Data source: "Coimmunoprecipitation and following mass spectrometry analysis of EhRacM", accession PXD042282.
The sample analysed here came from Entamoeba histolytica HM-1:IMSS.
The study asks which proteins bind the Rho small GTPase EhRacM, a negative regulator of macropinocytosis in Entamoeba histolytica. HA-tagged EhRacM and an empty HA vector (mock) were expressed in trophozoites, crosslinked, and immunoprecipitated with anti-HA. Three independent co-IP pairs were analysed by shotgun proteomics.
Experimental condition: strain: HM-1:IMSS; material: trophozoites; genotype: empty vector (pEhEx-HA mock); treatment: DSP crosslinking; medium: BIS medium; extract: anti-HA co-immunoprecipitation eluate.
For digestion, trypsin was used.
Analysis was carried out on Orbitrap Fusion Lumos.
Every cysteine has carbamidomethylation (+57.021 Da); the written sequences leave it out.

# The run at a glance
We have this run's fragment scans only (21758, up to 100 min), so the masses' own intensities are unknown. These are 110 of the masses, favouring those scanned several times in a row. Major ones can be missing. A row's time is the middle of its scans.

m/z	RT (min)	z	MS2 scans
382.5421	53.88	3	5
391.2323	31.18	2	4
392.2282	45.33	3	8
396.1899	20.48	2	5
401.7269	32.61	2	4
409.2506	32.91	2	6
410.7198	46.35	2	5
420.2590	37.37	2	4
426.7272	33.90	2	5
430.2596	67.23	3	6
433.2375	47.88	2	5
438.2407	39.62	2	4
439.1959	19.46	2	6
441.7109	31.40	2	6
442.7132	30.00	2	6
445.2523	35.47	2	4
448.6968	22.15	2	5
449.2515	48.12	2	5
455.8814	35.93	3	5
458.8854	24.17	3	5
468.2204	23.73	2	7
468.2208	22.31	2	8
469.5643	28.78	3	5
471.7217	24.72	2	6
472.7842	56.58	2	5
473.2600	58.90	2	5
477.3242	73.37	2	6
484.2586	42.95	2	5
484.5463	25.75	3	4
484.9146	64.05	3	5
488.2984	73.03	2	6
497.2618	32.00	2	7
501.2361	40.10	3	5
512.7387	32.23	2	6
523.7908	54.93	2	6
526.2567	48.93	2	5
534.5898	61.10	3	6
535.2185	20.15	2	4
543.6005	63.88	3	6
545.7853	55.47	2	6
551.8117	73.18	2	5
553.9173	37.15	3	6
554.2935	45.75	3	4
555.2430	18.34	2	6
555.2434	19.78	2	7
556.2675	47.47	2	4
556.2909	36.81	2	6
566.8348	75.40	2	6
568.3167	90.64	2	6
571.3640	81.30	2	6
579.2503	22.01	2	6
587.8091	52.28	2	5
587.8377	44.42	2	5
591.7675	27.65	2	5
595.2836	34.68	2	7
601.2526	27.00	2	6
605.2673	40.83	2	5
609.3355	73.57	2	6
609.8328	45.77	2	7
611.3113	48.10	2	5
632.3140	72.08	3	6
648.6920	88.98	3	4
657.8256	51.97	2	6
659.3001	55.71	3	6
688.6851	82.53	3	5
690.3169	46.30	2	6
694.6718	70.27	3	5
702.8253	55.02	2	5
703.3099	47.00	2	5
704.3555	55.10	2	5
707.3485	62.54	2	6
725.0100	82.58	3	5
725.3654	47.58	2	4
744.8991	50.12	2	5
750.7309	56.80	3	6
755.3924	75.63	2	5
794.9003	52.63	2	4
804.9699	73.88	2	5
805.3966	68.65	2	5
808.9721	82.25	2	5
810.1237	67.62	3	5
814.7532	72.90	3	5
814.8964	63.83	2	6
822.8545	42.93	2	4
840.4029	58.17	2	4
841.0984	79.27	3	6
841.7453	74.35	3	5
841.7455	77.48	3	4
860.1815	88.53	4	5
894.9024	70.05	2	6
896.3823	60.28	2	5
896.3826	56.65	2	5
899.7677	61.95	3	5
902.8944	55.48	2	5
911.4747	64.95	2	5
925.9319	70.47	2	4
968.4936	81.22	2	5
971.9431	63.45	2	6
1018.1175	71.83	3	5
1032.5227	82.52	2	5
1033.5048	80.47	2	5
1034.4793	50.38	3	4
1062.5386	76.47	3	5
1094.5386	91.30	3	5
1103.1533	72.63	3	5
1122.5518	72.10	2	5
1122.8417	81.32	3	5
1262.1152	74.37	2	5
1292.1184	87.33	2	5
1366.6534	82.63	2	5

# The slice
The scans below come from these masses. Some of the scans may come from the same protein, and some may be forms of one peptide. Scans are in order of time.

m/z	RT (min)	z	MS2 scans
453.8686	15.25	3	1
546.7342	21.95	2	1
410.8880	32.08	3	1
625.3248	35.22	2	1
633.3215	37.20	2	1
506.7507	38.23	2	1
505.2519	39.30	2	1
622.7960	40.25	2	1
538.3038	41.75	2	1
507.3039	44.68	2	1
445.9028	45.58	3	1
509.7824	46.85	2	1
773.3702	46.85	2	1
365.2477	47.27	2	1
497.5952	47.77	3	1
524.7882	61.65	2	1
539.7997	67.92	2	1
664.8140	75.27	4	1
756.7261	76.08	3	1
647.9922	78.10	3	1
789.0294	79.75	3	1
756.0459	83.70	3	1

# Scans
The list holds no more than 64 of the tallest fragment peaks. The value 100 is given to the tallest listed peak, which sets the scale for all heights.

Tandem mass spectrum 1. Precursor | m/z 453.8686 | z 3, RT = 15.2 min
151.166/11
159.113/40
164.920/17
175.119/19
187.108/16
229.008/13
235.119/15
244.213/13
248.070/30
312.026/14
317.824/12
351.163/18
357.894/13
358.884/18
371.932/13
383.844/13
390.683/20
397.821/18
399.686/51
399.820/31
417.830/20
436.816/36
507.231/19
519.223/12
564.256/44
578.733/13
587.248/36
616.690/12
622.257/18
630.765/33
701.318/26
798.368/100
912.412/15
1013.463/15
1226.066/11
Assignment: VSCTNPHTQCR
Assignment confidence: 0.99
Labelled peaks:
ion	m/z
a2	159.113
y1	175.119
b2	187.108
PH internal	235.119
SC internal	248.070
y5++	351.163
y6-H2O++	390.683
y6++	399.686
y8++	507.231
y4	564.256
y9-NH3++	578.733
y9++	587.248
y10-NH3++	622.257
y10++	630.765
y5	701.318
y6	798.368
y7	912.412
y8	1013.463

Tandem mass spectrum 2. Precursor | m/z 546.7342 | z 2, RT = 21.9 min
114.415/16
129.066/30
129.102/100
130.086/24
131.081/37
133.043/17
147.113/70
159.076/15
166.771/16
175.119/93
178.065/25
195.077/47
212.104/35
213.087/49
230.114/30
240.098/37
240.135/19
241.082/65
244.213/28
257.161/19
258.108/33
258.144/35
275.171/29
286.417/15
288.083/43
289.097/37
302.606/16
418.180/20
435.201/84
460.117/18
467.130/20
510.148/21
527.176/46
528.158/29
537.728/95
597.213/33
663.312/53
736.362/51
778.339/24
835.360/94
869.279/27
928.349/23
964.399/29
Assignment: QEGDDLCQK
Assignment confidence: 0.99
Labelled peaks:
ion	m/z
y1-H2O	129.102
y1-NH3	130.086
C(cam) immonium	133.043
y1	147.113
a2	230.114
b2-H2O	240.098
b2-NH3	241.082
y2-H2O	257.161
b2	258.108
y2-NH3	258.144
y2	275.171
GDD internal	288.083
CQ internal	289.097
y7++	418.180
y3	435.201
b5-H2O	527.176
b5-NH3	528.158
p-H2O++	537.728
y5	663.312
y6	778.339
y7	835.360
b8-H2O	928.349
y8	964.399

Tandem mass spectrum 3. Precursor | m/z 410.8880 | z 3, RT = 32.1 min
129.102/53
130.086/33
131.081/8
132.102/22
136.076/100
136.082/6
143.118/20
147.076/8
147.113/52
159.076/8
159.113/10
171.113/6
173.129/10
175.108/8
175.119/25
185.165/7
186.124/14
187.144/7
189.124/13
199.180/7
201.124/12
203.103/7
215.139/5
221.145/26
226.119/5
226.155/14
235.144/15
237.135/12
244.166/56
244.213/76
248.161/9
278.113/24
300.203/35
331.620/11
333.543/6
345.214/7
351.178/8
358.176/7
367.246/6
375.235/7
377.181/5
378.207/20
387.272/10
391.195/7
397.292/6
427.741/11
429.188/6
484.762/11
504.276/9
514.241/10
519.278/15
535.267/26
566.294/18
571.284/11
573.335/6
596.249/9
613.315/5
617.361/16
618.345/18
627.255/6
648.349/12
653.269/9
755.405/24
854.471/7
Assignment: VYNVHVSSTPK
Assignment confidence: 0.99
Labelled peaks:
ion	m/z
y1-H2O	129.102
y1-NH3	130.086
Y immonium	136.076
y1	147.113
y2-H2O	226.155
a2	235.144
y2	244.166
y3	345.214
NVH internal	351.178
b3	377.181
y7++	378.207
y8++	427.741
y9++	484.762
YNVH internal	514.241
y5	519.278
y10++	566.294
b5	613.315
y6	618.345
y7	755.405
y8	854.471

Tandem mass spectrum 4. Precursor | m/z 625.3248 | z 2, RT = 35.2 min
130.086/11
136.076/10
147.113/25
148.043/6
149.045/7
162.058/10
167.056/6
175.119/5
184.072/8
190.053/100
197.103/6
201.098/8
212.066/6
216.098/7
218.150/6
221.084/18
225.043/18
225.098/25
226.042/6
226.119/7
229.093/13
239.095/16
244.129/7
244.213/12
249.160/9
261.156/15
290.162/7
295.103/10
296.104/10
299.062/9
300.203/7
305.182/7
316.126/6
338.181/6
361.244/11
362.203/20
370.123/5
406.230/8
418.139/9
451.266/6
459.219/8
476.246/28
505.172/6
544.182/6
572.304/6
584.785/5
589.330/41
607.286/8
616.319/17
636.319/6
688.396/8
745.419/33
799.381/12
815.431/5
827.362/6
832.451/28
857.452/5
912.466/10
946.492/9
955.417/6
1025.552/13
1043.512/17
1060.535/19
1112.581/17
Assignment: HSLIYTETSAK
Assignment confidence: 0.99
Labelled peaks:
ion	m/z
y1-NH3	130.086
Y immonium	136.076
y1	147.113
a2	197.103
y2	218.150
b2	225.098
y3	305.182
b3	338.181
y4	406.230
b4	451.266
p-H2O++	616.319
y6	636.319
y7	799.381
y8	912.466
y9	1025.552
y10	1112.581

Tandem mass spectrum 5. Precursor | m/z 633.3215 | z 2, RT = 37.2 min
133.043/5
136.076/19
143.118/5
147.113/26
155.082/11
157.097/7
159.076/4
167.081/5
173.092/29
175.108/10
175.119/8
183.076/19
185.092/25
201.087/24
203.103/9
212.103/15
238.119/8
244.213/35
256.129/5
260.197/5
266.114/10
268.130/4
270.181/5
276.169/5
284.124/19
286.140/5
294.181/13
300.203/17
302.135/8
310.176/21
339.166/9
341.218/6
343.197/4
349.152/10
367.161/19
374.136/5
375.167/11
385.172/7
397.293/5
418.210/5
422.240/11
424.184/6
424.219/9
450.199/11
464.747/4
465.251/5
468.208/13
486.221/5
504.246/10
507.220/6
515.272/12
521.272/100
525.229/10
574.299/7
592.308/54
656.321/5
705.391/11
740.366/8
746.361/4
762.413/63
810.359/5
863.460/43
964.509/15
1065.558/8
Assignment: EATTTGIAPNYK
Assignment confidence: 0.99
Labelled peaks:
ion	m/z
Y immonium	136.076
y1	147.113
TG internal	159.076
a2	173.092
TT-CO internal	175.108
b2-H2O	183.076
TT-H2O internal	185.092
b2	201.087
TT internal	203.103
PN internal	212.103
b3-H2O	284.124
b3	302.135
y2	310.176
TGIA internal	343.197
PNY internal	375.167
b4-H2O	385.172
y3	424.219
b5-H2O	486.221
y4-NH3	504.246
y4	521.272
y5	592.308
b7-H2O	656.321
y6	705.391
y7	762.413
y8	863.460
y9	964.509
y10	1065.558

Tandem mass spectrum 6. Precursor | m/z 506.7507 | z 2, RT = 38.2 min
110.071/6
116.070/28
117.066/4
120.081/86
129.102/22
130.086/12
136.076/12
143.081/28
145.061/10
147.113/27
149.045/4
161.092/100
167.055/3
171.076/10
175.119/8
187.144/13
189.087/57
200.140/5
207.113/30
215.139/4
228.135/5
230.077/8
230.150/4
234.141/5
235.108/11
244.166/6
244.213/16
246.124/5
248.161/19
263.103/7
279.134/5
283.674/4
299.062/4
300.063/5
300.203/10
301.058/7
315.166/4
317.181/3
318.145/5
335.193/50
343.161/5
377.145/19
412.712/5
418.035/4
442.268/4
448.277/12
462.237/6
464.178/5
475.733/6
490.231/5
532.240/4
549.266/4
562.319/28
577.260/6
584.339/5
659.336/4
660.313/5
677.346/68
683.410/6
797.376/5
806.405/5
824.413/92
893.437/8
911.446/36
Assignment: TSFDNISTK
Assignment confidence: 0.99
Labelled peaks:
ion	m/z
F immonium	120.081
y1-H2O	129.102
y1-NH3	130.086
y1	147.113
a2	161.092
b2-H2O	171.076
b2	189.087
NI-CO internal	200.140
SF-CO internal	207.113
NI internal	228.135
DN internal	230.077
y2-H2O	230.150
SF internal	235.108
y2	248.161
FD internal	263.103
NIS internal	315.166
y3-H2O	317.181
b3-H2O	318.145
y3	335.193
DNI internal	343.161
FDN internal	377.145
y7++	412.712
y4	448.277
SFDN internal	464.178
FDNI internal	490.231
y5	562.319
y6-H2O	659.336
y6	677.346
y7-H2O	806.405
y7	824.413
y8-H2O	893.437
y8	911.446

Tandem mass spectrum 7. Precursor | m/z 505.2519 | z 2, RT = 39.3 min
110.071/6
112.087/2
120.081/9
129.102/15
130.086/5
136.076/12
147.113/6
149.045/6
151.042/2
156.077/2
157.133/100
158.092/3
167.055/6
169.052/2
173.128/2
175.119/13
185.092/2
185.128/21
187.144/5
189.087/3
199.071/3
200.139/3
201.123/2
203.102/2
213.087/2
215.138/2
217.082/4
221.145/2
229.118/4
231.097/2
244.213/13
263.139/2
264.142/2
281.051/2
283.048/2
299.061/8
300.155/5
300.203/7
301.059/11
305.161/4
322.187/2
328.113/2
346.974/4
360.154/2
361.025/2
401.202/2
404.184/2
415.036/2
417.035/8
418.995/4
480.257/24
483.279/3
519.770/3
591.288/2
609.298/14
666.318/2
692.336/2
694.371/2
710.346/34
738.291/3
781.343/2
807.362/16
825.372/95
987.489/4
Assignment: AIDTEGTFR
Assignment confidence: 0.99
Labelled peaks:
ion	m/z
R-NH3 immonium	112.087
F immonium	120.081
a2	157.133
y1-NH3	158.092
y1	175.119
b2	185.128
DT-CO internal	189.087
DT-H2O internal	199.071
ID-CO internal	201.123
TE-CO internal	203.102
TE-H2O internal	213.087
DT internal	217.082
ID internal	229.118
TE internal	231.097
b3	300.155
y2-NH3	305.161
y2	322.187
b4	401.202
y7-H2O++	404.184
y4	480.257
y5-H2O	591.288
y5	609.298
y6-H2O	692.336
y6	710.346
y7-H2O	807.362
y7	825.372

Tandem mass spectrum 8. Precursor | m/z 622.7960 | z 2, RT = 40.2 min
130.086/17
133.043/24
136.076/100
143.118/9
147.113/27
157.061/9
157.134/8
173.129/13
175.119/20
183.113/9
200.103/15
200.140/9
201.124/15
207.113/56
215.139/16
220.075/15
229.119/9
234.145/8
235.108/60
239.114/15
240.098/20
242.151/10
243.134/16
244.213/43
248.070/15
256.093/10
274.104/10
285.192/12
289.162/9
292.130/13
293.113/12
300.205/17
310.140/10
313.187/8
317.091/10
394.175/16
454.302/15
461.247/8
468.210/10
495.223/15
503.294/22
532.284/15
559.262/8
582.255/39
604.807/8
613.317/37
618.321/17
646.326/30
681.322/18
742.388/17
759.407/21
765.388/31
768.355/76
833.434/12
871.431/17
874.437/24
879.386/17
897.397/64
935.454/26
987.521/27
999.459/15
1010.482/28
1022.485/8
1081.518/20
Assignment: YAIESVSTCSK
Assignment confidence: 0.99
Labelled peaks:
ion	m/z
y1-NH3	130.086
C(cam) immonium	133.043
Y immonium	136.076
y1	147.113
a2	207.113
IE-CO internal	215.139
y2	234.145
b2	235.108
IE internal	243.134
y3	394.175
y4	495.223
y5	582.255
y6	681.322
y7	768.355
y8-H2O	879.386
y8	897.397
y9	1010.482
y10	1081.518
Probable second peptide in the scan: CSSM[Oxidation]FDTLNR [z=2] - y1 175.119, b2 248.070, y2 289.162, y4 503.294, y5 618.321, y6 765.388, y8 999.459

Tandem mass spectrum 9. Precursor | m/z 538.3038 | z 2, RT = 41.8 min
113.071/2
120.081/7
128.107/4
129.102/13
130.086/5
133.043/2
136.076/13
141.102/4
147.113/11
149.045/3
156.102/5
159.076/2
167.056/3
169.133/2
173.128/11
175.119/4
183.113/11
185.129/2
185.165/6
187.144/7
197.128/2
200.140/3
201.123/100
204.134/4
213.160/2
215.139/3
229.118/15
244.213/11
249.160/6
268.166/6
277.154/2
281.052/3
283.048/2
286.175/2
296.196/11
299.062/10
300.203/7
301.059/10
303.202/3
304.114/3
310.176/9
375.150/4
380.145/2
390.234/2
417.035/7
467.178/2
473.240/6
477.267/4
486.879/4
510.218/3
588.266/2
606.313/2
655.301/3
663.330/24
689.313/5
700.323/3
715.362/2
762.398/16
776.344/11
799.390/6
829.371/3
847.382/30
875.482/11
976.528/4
Assignment: VTLVGESSVGK
Assignment confidence: 0.99
Labelled peaks:
ion	m/z
y1-H2O	129.102
y1-NH3	130.086
y1	147.113
a2	173.128
b2-H2O	183.113
LV-CO internal	185.165
TL-CO internal	187.144
TL-H2O internal	197.128
b2	201.123
y2	204.134
LV internal	213.160
TL internal	215.139
y3-NH3	286.175
b3-H2O	296.196
y3	303.202
ESS internal	304.114
y4	390.234
y5	477.267
y6	606.313
y7	663.330
y8	762.398
y9	875.482
y10	976.528
Probable second peptide in the scan: DIASTDYYK [z=2] - b2 229.118, y2 310.176, y3 473.240, y4 588.266, y5 689.313, y6 776.344, y7 847.382

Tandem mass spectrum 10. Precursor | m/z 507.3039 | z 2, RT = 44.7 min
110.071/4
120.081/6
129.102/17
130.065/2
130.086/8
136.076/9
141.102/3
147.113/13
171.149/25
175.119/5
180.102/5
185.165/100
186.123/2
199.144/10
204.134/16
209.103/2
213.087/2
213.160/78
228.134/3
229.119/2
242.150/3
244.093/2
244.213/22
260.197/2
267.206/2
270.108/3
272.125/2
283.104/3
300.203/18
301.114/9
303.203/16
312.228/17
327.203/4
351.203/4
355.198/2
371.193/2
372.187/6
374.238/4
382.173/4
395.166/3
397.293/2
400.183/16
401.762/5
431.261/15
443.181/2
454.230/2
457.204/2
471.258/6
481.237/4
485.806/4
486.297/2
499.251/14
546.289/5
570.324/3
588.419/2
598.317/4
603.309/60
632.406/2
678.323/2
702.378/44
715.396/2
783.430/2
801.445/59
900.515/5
Assignment: IVVVGDGAVGK
Assignment confidence: 0.70
Lower-ranked matches: LVVVGDGAVGK, probability 0.30
Labelled peaks, assuming the first:
ion	m/z
y1-H2O	129.102
y1-NH3	130.086
y1	147.113
VV-CO internal	171.149
a2	185.165
y2-H2O	186.123
VV internal	199.144
y2	204.134
b2	213.160
GAV internal	228.134
DGA internal	244.093
VGD internal	272.125
GDGA internal	301.114
y3	303.203
b3	312.228
VVGD internal	371.193
y4	374.238
y5	431.261
y6	546.289
y7	603.309
y8	702.378
y9-H2O	783.430
y9	801.445
y10	900.515

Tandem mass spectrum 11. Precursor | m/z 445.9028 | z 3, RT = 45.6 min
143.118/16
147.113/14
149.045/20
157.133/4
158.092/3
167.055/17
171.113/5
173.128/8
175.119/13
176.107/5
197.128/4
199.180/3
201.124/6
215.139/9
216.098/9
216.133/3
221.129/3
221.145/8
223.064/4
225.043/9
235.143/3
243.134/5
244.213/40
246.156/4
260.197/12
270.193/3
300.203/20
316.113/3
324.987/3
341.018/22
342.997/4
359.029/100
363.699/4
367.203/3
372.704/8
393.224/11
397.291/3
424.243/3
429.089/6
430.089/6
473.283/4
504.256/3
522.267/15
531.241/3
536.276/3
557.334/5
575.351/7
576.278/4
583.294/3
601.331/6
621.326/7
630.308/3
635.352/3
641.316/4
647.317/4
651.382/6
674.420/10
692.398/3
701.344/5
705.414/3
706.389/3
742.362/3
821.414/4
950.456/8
Assignment: AVSKEDALEFAR
Assignment confidence: 0.99
Labelled peaks:
ion	m/z
a2	143.118
y1-NH3	158.092
b2	171.113
y1	175.119
y2	246.156
y3	393.224
y4-H2O	504.256
y4	522.267
y10++	583.294
b6	630.308
y5	635.352
b7	701.344
y6	706.389
y7	821.414
y8	950.456

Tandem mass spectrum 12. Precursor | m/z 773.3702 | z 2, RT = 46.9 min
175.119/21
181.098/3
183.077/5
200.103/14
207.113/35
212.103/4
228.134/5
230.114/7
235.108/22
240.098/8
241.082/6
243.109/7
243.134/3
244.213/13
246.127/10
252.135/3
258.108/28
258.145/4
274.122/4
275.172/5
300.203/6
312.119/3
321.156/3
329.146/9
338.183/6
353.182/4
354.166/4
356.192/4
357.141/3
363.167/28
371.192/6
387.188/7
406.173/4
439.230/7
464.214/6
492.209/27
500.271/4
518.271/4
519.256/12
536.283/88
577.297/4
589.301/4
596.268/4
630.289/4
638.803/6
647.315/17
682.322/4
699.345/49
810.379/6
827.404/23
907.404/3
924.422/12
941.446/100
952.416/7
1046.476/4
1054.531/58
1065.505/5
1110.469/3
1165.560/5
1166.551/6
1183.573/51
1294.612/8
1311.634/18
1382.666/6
Assignment: YAQEINQYPTYR
Assignment confidence: 0.99
Labelled peaks:
ion	m/z
y1	175.119
AQ internal	200.103
a2	207.113
IN internal	228.134
QE-CO internal	230.114
b2	235.108
QE-H2O internal	240.098
NQ internal	243.109
EI internal	243.134
QE internal	258.108
y2-NH3	321.156
AQE internal	329.146
y2	338.183
QEI-H2O internal	353.182
INQ internal	356.192
b3	363.167
QEI internal	371.192
NQY internal	406.173
y3	439.230
a4	464.214
b4	492.209
y4-H2O	518.271
y4-NH3	519.256
y4	536.283
y10-H2O++	647.315
y5-NH3	682.322
y5	699.345
y6-NH3	810.379
y6	827.404
y7-NH3	924.422
y7	941.446
y8	1054.531
y9-H2O	1165.560
y9-NH3	1166.551
y9	1183.573
y10-NH3	1294.612
y10	1311.634
y11	1382.666

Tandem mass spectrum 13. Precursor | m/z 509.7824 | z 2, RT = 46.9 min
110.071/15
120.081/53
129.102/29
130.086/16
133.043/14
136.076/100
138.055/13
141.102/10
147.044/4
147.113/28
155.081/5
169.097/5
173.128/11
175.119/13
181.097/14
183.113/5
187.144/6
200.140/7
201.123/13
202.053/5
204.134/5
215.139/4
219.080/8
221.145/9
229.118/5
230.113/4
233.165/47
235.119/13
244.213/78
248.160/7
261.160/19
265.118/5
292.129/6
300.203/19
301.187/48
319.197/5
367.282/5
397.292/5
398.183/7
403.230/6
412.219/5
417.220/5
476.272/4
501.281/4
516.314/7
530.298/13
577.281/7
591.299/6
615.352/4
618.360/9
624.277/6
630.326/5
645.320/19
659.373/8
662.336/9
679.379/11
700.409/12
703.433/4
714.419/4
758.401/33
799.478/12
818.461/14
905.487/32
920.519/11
Assignment: IFIDTQPGK
Assignment confidence: 0.99
Labelled peaks:
ion	m/z
F immonium	120.081
y1-H2O	129.102
y1-NH3	130.086
y1	147.113
y2	204.134
a2	233.165
b2	261.160
y3	301.187
y4-NH3	412.219
y5	530.298
y6	645.320
y7	758.401

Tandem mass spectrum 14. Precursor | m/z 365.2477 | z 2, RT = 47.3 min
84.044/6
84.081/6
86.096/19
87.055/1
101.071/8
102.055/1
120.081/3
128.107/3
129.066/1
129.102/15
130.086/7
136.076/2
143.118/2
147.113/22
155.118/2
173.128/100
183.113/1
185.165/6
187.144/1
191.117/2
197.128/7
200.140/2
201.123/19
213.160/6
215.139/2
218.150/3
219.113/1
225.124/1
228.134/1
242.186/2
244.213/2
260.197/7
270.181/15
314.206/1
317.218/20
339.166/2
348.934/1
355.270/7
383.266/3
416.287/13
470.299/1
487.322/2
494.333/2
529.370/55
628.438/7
Assignment: TVLVGLK
Assignment confidence: 0.99
Labelled peaks:
ion	m/z
K-NH3 immonium	84.081
L/I immonium	86.096
y1-H2O	129.102
y1-NH3	130.086
y1	147.113
a2	173.128
b2-H2O	183.113
VL-CO internal	185.165
b2	201.123
VL internal	213.160
y2-H2O	242.186
y2	260.197
LVG internal	270.181
b3	314.206
y3	317.218
LVGL internal	383.266
y4	416.287
b5	470.299
y5	529.370
y6	628.438

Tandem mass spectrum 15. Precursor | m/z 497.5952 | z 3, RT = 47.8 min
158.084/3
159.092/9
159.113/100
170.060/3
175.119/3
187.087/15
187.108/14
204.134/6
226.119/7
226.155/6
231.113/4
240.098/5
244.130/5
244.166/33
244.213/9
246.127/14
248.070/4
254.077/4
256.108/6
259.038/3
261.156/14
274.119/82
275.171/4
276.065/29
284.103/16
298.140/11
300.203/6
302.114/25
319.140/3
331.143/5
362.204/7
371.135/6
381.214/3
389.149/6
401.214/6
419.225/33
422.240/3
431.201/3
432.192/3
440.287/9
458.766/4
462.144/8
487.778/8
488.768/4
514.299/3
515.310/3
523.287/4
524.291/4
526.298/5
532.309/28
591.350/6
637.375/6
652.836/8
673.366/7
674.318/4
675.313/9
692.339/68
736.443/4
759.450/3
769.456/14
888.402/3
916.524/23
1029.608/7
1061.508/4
Assignment: SVDCIFSNKPVPK
Assignment confidence: 0.99
Labelled peaks:
ion	m/z
a2	159.113
b2	187.108
y2-H2O	226.155
y2	244.166
DCI internal	389.149
y4	440.287
y8++	458.766
y9++	515.310
y11++	652.836
y7	769.456
y8	916.524
y9	1029.608
Probable second peptide in the scan: DWCLGTNK [z=2] - y2 261.156, b2 302.114, y3 362.204, y4 419.225, b3 462.144, y5 532.309, y6 692.339

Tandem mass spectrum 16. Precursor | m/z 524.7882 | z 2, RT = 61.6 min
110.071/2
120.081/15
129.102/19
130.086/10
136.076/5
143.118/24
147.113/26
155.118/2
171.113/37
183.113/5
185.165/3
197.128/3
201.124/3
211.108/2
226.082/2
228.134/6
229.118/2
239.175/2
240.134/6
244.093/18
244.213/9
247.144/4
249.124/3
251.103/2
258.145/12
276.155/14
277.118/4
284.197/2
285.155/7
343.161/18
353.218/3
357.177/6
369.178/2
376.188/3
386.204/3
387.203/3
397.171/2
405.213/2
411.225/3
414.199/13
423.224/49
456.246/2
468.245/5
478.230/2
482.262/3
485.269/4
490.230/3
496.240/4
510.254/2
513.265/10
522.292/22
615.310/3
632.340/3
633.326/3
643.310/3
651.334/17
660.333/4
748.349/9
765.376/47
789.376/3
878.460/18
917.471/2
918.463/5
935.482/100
Assignment: IGLNEVFEK
Assignment confidence: 0.99
Labelled peaks:
ion	m/z
F immonium	120.081
y1-H2O	129.102
y1-NH3	130.086
a2	143.118
y1	147.113
b2	171.113
EV-CO internal	201.124
EV-H2O internal	211.108
NE-H2O internal	226.082
LN internal	228.134
EV internal	229.118
NE internal	244.093
VF internal	247.144
FE-CO internal	249.124
y2-H2O	258.145
y2	276.155
FE internal	277.118
b3	284.197
GLN internal	285.155
NEV internal	343.161
LNE internal	357.177
EVF internal	376.188
y3-H2O	405.213
GLNE internal	414.199
y3	423.224
LNEV internal	456.246
y8++	468.245
NEVF internal	490.230
b5-NH3	510.254
y4	522.292
y5-H2O	633.326
y5	651.334
y6-NH3	748.349
y6	765.376
y7	878.460
y8-H2O	917.471
y8-NH3	918.463
y8	935.482

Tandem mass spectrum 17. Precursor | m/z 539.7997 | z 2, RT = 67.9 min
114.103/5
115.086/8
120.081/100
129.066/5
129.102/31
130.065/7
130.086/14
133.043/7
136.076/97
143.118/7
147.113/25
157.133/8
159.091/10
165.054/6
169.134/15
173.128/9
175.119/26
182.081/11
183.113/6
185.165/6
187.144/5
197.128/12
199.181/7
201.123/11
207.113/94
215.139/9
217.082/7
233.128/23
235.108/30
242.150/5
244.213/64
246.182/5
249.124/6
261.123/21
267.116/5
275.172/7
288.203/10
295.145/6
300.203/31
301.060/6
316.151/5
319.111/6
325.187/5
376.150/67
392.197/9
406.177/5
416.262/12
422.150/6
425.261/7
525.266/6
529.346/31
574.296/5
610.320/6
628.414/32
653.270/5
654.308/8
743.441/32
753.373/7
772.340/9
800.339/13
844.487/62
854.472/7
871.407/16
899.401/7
Assignment: SFTDVLQIR
Assignment confidence: 0.99
Labelled peaks:
ion	m/z
F immonium	120.081
y1	175.119
a2	207.113
b2	235.108
y2	288.203
TDV internal	316.151
y3	416.262
y4	529.346
y5	628.414
y6	743.441
y7	844.487

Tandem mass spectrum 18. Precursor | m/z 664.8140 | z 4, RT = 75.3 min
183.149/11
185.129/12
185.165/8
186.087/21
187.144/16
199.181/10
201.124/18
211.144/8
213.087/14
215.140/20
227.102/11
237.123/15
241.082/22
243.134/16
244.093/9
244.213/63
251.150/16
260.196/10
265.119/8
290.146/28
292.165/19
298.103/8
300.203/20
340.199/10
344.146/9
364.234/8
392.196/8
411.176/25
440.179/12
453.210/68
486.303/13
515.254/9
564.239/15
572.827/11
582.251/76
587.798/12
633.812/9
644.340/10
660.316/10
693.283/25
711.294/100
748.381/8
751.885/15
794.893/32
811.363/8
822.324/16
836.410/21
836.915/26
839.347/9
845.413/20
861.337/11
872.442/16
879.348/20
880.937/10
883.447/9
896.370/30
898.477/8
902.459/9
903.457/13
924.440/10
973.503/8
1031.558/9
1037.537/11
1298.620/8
Assignment: YKNEEFILHLWDTAGQEEYDR
Assignment confidence: 0.99
Labelled peaks:
ion	m/z
GQ internal	186.087
NE internal	244.093
LH internal	251.150
y2	290.146
b2	292.165
ILH internal	364.234
y6-H2O++	411.176
y7-NH3++	440.179
y3	453.210
y4-H2O	564.239
y4	582.251
b9++	587.798
b10++	644.340
p-H2O++++	660.316
y5-H2O	693.283
y5	711.294
b12++	794.893
b6	811.363
y6-NH3	822.324
b13-H2O++	836.410
b13-H2O++ M+1	836.915
y6	839.347
b13++	845.413
y7-NH3	879.348
b14++	880.937
y7	896.370
b7	924.440
b8	1037.537

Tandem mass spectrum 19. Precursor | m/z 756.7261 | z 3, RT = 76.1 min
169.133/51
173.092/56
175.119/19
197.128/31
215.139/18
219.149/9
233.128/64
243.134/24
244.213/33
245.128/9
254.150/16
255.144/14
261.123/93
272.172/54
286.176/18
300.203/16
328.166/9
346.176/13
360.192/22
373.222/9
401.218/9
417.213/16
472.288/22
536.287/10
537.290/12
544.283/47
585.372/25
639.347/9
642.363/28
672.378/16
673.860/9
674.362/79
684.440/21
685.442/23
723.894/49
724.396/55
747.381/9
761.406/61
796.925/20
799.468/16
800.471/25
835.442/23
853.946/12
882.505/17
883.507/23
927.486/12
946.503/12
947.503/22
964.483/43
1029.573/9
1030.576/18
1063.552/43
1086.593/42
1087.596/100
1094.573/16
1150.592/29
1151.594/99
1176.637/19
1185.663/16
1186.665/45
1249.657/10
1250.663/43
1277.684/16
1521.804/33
Assignment: TALEFNAPFTLVEYKPNTGR
Assignment confidence: 0.99
Labelled peaks:
ion	m/z
b2	173.092
y1	175.119
b3	286.176
PFT-H2O internal	328.166
PFT internal	346.176
y5	544.283
y11++	639.347
y6	672.378
y13++	761.406
y14++	796.925
y7	835.442
y15++	853.946
y16++	927.486
y8	964.483
y9	1063.552
y10	1176.637
y11	1277.684
y13	1521.804
Probable second peptide in the scan: YPVGFM[Oxidation]DVLSIPR [z=2] - b2 261.123, y2 272.172, b3 360.192, b4 417.213, y4 472.288, y5 585.372, y6 684.440, y7 799.468, y8 946.503, y10 1150.592, y11 1249.657

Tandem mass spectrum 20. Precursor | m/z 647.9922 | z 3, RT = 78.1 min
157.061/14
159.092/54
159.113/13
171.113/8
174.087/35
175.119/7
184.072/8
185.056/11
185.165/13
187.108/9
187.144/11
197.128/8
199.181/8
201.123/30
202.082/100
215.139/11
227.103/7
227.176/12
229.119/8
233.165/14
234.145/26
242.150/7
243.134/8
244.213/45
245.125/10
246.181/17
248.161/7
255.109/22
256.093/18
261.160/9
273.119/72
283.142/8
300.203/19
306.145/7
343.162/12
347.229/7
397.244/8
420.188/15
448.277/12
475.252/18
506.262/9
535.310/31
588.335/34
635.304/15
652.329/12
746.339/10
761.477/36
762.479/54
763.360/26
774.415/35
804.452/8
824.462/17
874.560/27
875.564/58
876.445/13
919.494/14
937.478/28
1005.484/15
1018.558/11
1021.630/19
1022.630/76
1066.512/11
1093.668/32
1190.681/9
Assignment: KETFEQLEYWLNDVK
Assignment confidence: 0.99
Labelled peaks:
ion	m/z
W immonium	159.092
y2	246.181
LND internal	343.162
y4	475.252
b4	506.262
y5	588.335
b5	635.304
b6-NH3	746.339
b6	763.360
y6	774.415
b7	876.445
y7	937.478
b8	1005.484
y8	1066.512
Probable second peptide in the scan: NSAFLLLSTISK [z=2] - b2 202.082, y2 234.145, b3 273.119, y3 347.229, b4 420.188, y4 448.277, y5 535.310, y7 761.477, y8 874.560, y9 1021.630

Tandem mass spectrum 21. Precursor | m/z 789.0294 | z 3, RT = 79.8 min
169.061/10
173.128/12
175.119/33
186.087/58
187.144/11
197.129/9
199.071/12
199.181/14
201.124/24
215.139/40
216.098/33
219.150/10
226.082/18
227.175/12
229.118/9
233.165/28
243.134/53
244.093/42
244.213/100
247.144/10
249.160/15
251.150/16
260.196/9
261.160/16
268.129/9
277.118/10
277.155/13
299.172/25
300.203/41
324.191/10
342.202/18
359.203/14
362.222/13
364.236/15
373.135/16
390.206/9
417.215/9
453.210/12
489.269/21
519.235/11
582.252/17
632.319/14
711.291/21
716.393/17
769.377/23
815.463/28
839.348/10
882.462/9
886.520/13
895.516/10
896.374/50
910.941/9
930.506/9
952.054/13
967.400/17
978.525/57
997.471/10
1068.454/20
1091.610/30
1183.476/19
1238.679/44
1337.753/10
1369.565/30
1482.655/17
Against scan 18, the neutral mass is about 291.16 Da lighter. The peaks in common include that scan's y3, y4, y5, y6 and y7.
Assignment: NEEFILHLWDTAGQEEYDR
Assignment confidence: 0.99
Labelled peaks:
ion	m/z
y1	175.119
a2	216.098
b2-H2O	226.082
b2	244.093
ILH internal	364.236
b3	373.135
y3	453.210
y4	582.252
y5	711.291
y6	839.348
y7	896.374
y8	967.400
y9	1068.454
y10	1183.476
y11	1369.565
y12	1482.655

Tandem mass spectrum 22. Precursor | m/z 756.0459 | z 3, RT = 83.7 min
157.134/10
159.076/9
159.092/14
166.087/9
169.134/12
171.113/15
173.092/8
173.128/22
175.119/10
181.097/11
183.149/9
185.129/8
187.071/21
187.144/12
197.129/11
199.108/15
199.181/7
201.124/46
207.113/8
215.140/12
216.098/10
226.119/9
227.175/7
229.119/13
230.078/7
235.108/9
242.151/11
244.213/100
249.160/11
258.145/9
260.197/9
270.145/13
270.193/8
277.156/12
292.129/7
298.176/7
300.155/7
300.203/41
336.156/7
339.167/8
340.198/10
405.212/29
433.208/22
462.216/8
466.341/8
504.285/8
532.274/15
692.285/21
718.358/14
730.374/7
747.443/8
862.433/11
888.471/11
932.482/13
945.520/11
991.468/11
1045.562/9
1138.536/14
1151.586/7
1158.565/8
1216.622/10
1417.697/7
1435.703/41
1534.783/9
Assignment: GEIPTAYVPTVFENFSHVMK
Assignment confidence: 0.90
Labelled peaks:
ion	m/z
a2	159.076
b2	187.071
b3	300.155
y12++	718.358
y6-H2O	730.374
y7	862.433
y8	991.468
y9	1138.536
y12-H2O	1417.697
y12	1435.703
y13	1534.783

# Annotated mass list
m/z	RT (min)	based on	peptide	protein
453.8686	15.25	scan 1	VSCTNPHTQCR	Bacterial pre-peptidase c-terminal domain containing protein (C4MBF6)
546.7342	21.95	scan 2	QEGDDLCQK	RHO1
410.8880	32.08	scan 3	VYNVHVSSTPK	Bacterial pre-peptidase c-terminal domain containing protein (C4MBF6)
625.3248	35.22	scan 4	HSLIYTETSAK	Rab family GTPase (A0A8U0WQ29)
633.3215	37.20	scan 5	EATTTGIAPNYK	Bacterial pre-peptidase c-terminal domain containing protein (C4MBF6)
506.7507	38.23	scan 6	TSFDNISTK	RHO1
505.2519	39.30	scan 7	AIDTEGTFR	Bacterial pre-peptidase c-terminal domain containing protein (C4MBF6)
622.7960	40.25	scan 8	YAIESVSTCSK	Bacterial pre-peptidase c-terminal domain containing protein (C4MBF6)
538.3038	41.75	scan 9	VTLVGESSVGK	Rab family GTPase (A0A8U0WQ29)
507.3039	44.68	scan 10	IVVVGDGAVGK (I or L uncertain)	RHO1 (or a close relative)
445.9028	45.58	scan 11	AVSKEDALEFAR	Rab family GTPase (A0A8U0WQ29)
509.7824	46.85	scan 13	IFIDTQPGK	Bacterial pre-peptidase c-terminal domain containing protein (C4MBF6)
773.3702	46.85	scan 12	YAQEINQYPTYR	Bacterial pre-peptidase c-terminal domain containing protein (C4MBF6)
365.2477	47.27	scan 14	TVLVGLK	RHO1
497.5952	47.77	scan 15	SVDCIFSNKPVPK	RHO1
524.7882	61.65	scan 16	IGLNEVFEK	RHO1
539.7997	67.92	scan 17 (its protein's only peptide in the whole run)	SFTDVLQIR	Syntaxin 5-like protein, putative (B1N4Q5) (rests on one peptide)
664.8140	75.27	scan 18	YKNEEFILHLWDTAGQEEYDR	RHO1
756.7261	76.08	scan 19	TALEFNAPFTLVEYKPNTGR	Bacterial pre-peptidase c-terminal domain containing protein (C4MBF6)
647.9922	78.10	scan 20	KETFEQLEYWLNDVK	Rab family GTPase (A0A8U0WQ29)
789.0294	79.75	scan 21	NEEFILHLWDTAGQEEYDR	RHO1
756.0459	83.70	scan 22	GEIPTAYVPTVFENFSHVMK	RHO1

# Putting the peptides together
- Scans 1, 3, 5, 7, 8, 12, 13 and 19: 8 peptides of Bacterial pre-peptidase c-terminal domain containing protein (EHI_161650, C4MBF6). These scans cover residues 132-155, 214-233, 355-365, 512-531, 624-632 and 664-674 of its 859 residues.
- Scans 2, 6, 10, 14, 15, 16, 18, 21 and 22: 9 peptides of Ras-like GTP-binding protein RHO1 (RHO1, P31021). These scans cover residues 23-33, 43-83, 105-113, 127-133, 147-155 and 170-191 of its 215 residues. 1 of the peptides could also come from a close relative.
- Scans 4, 9, 11 and 20: 4 peptides of Rab family GTPase (EHI_130670, A0A8U0WQ29). These scans cover residues 9-19, 90-104, 124-135 and 137-147 of its 194 residues.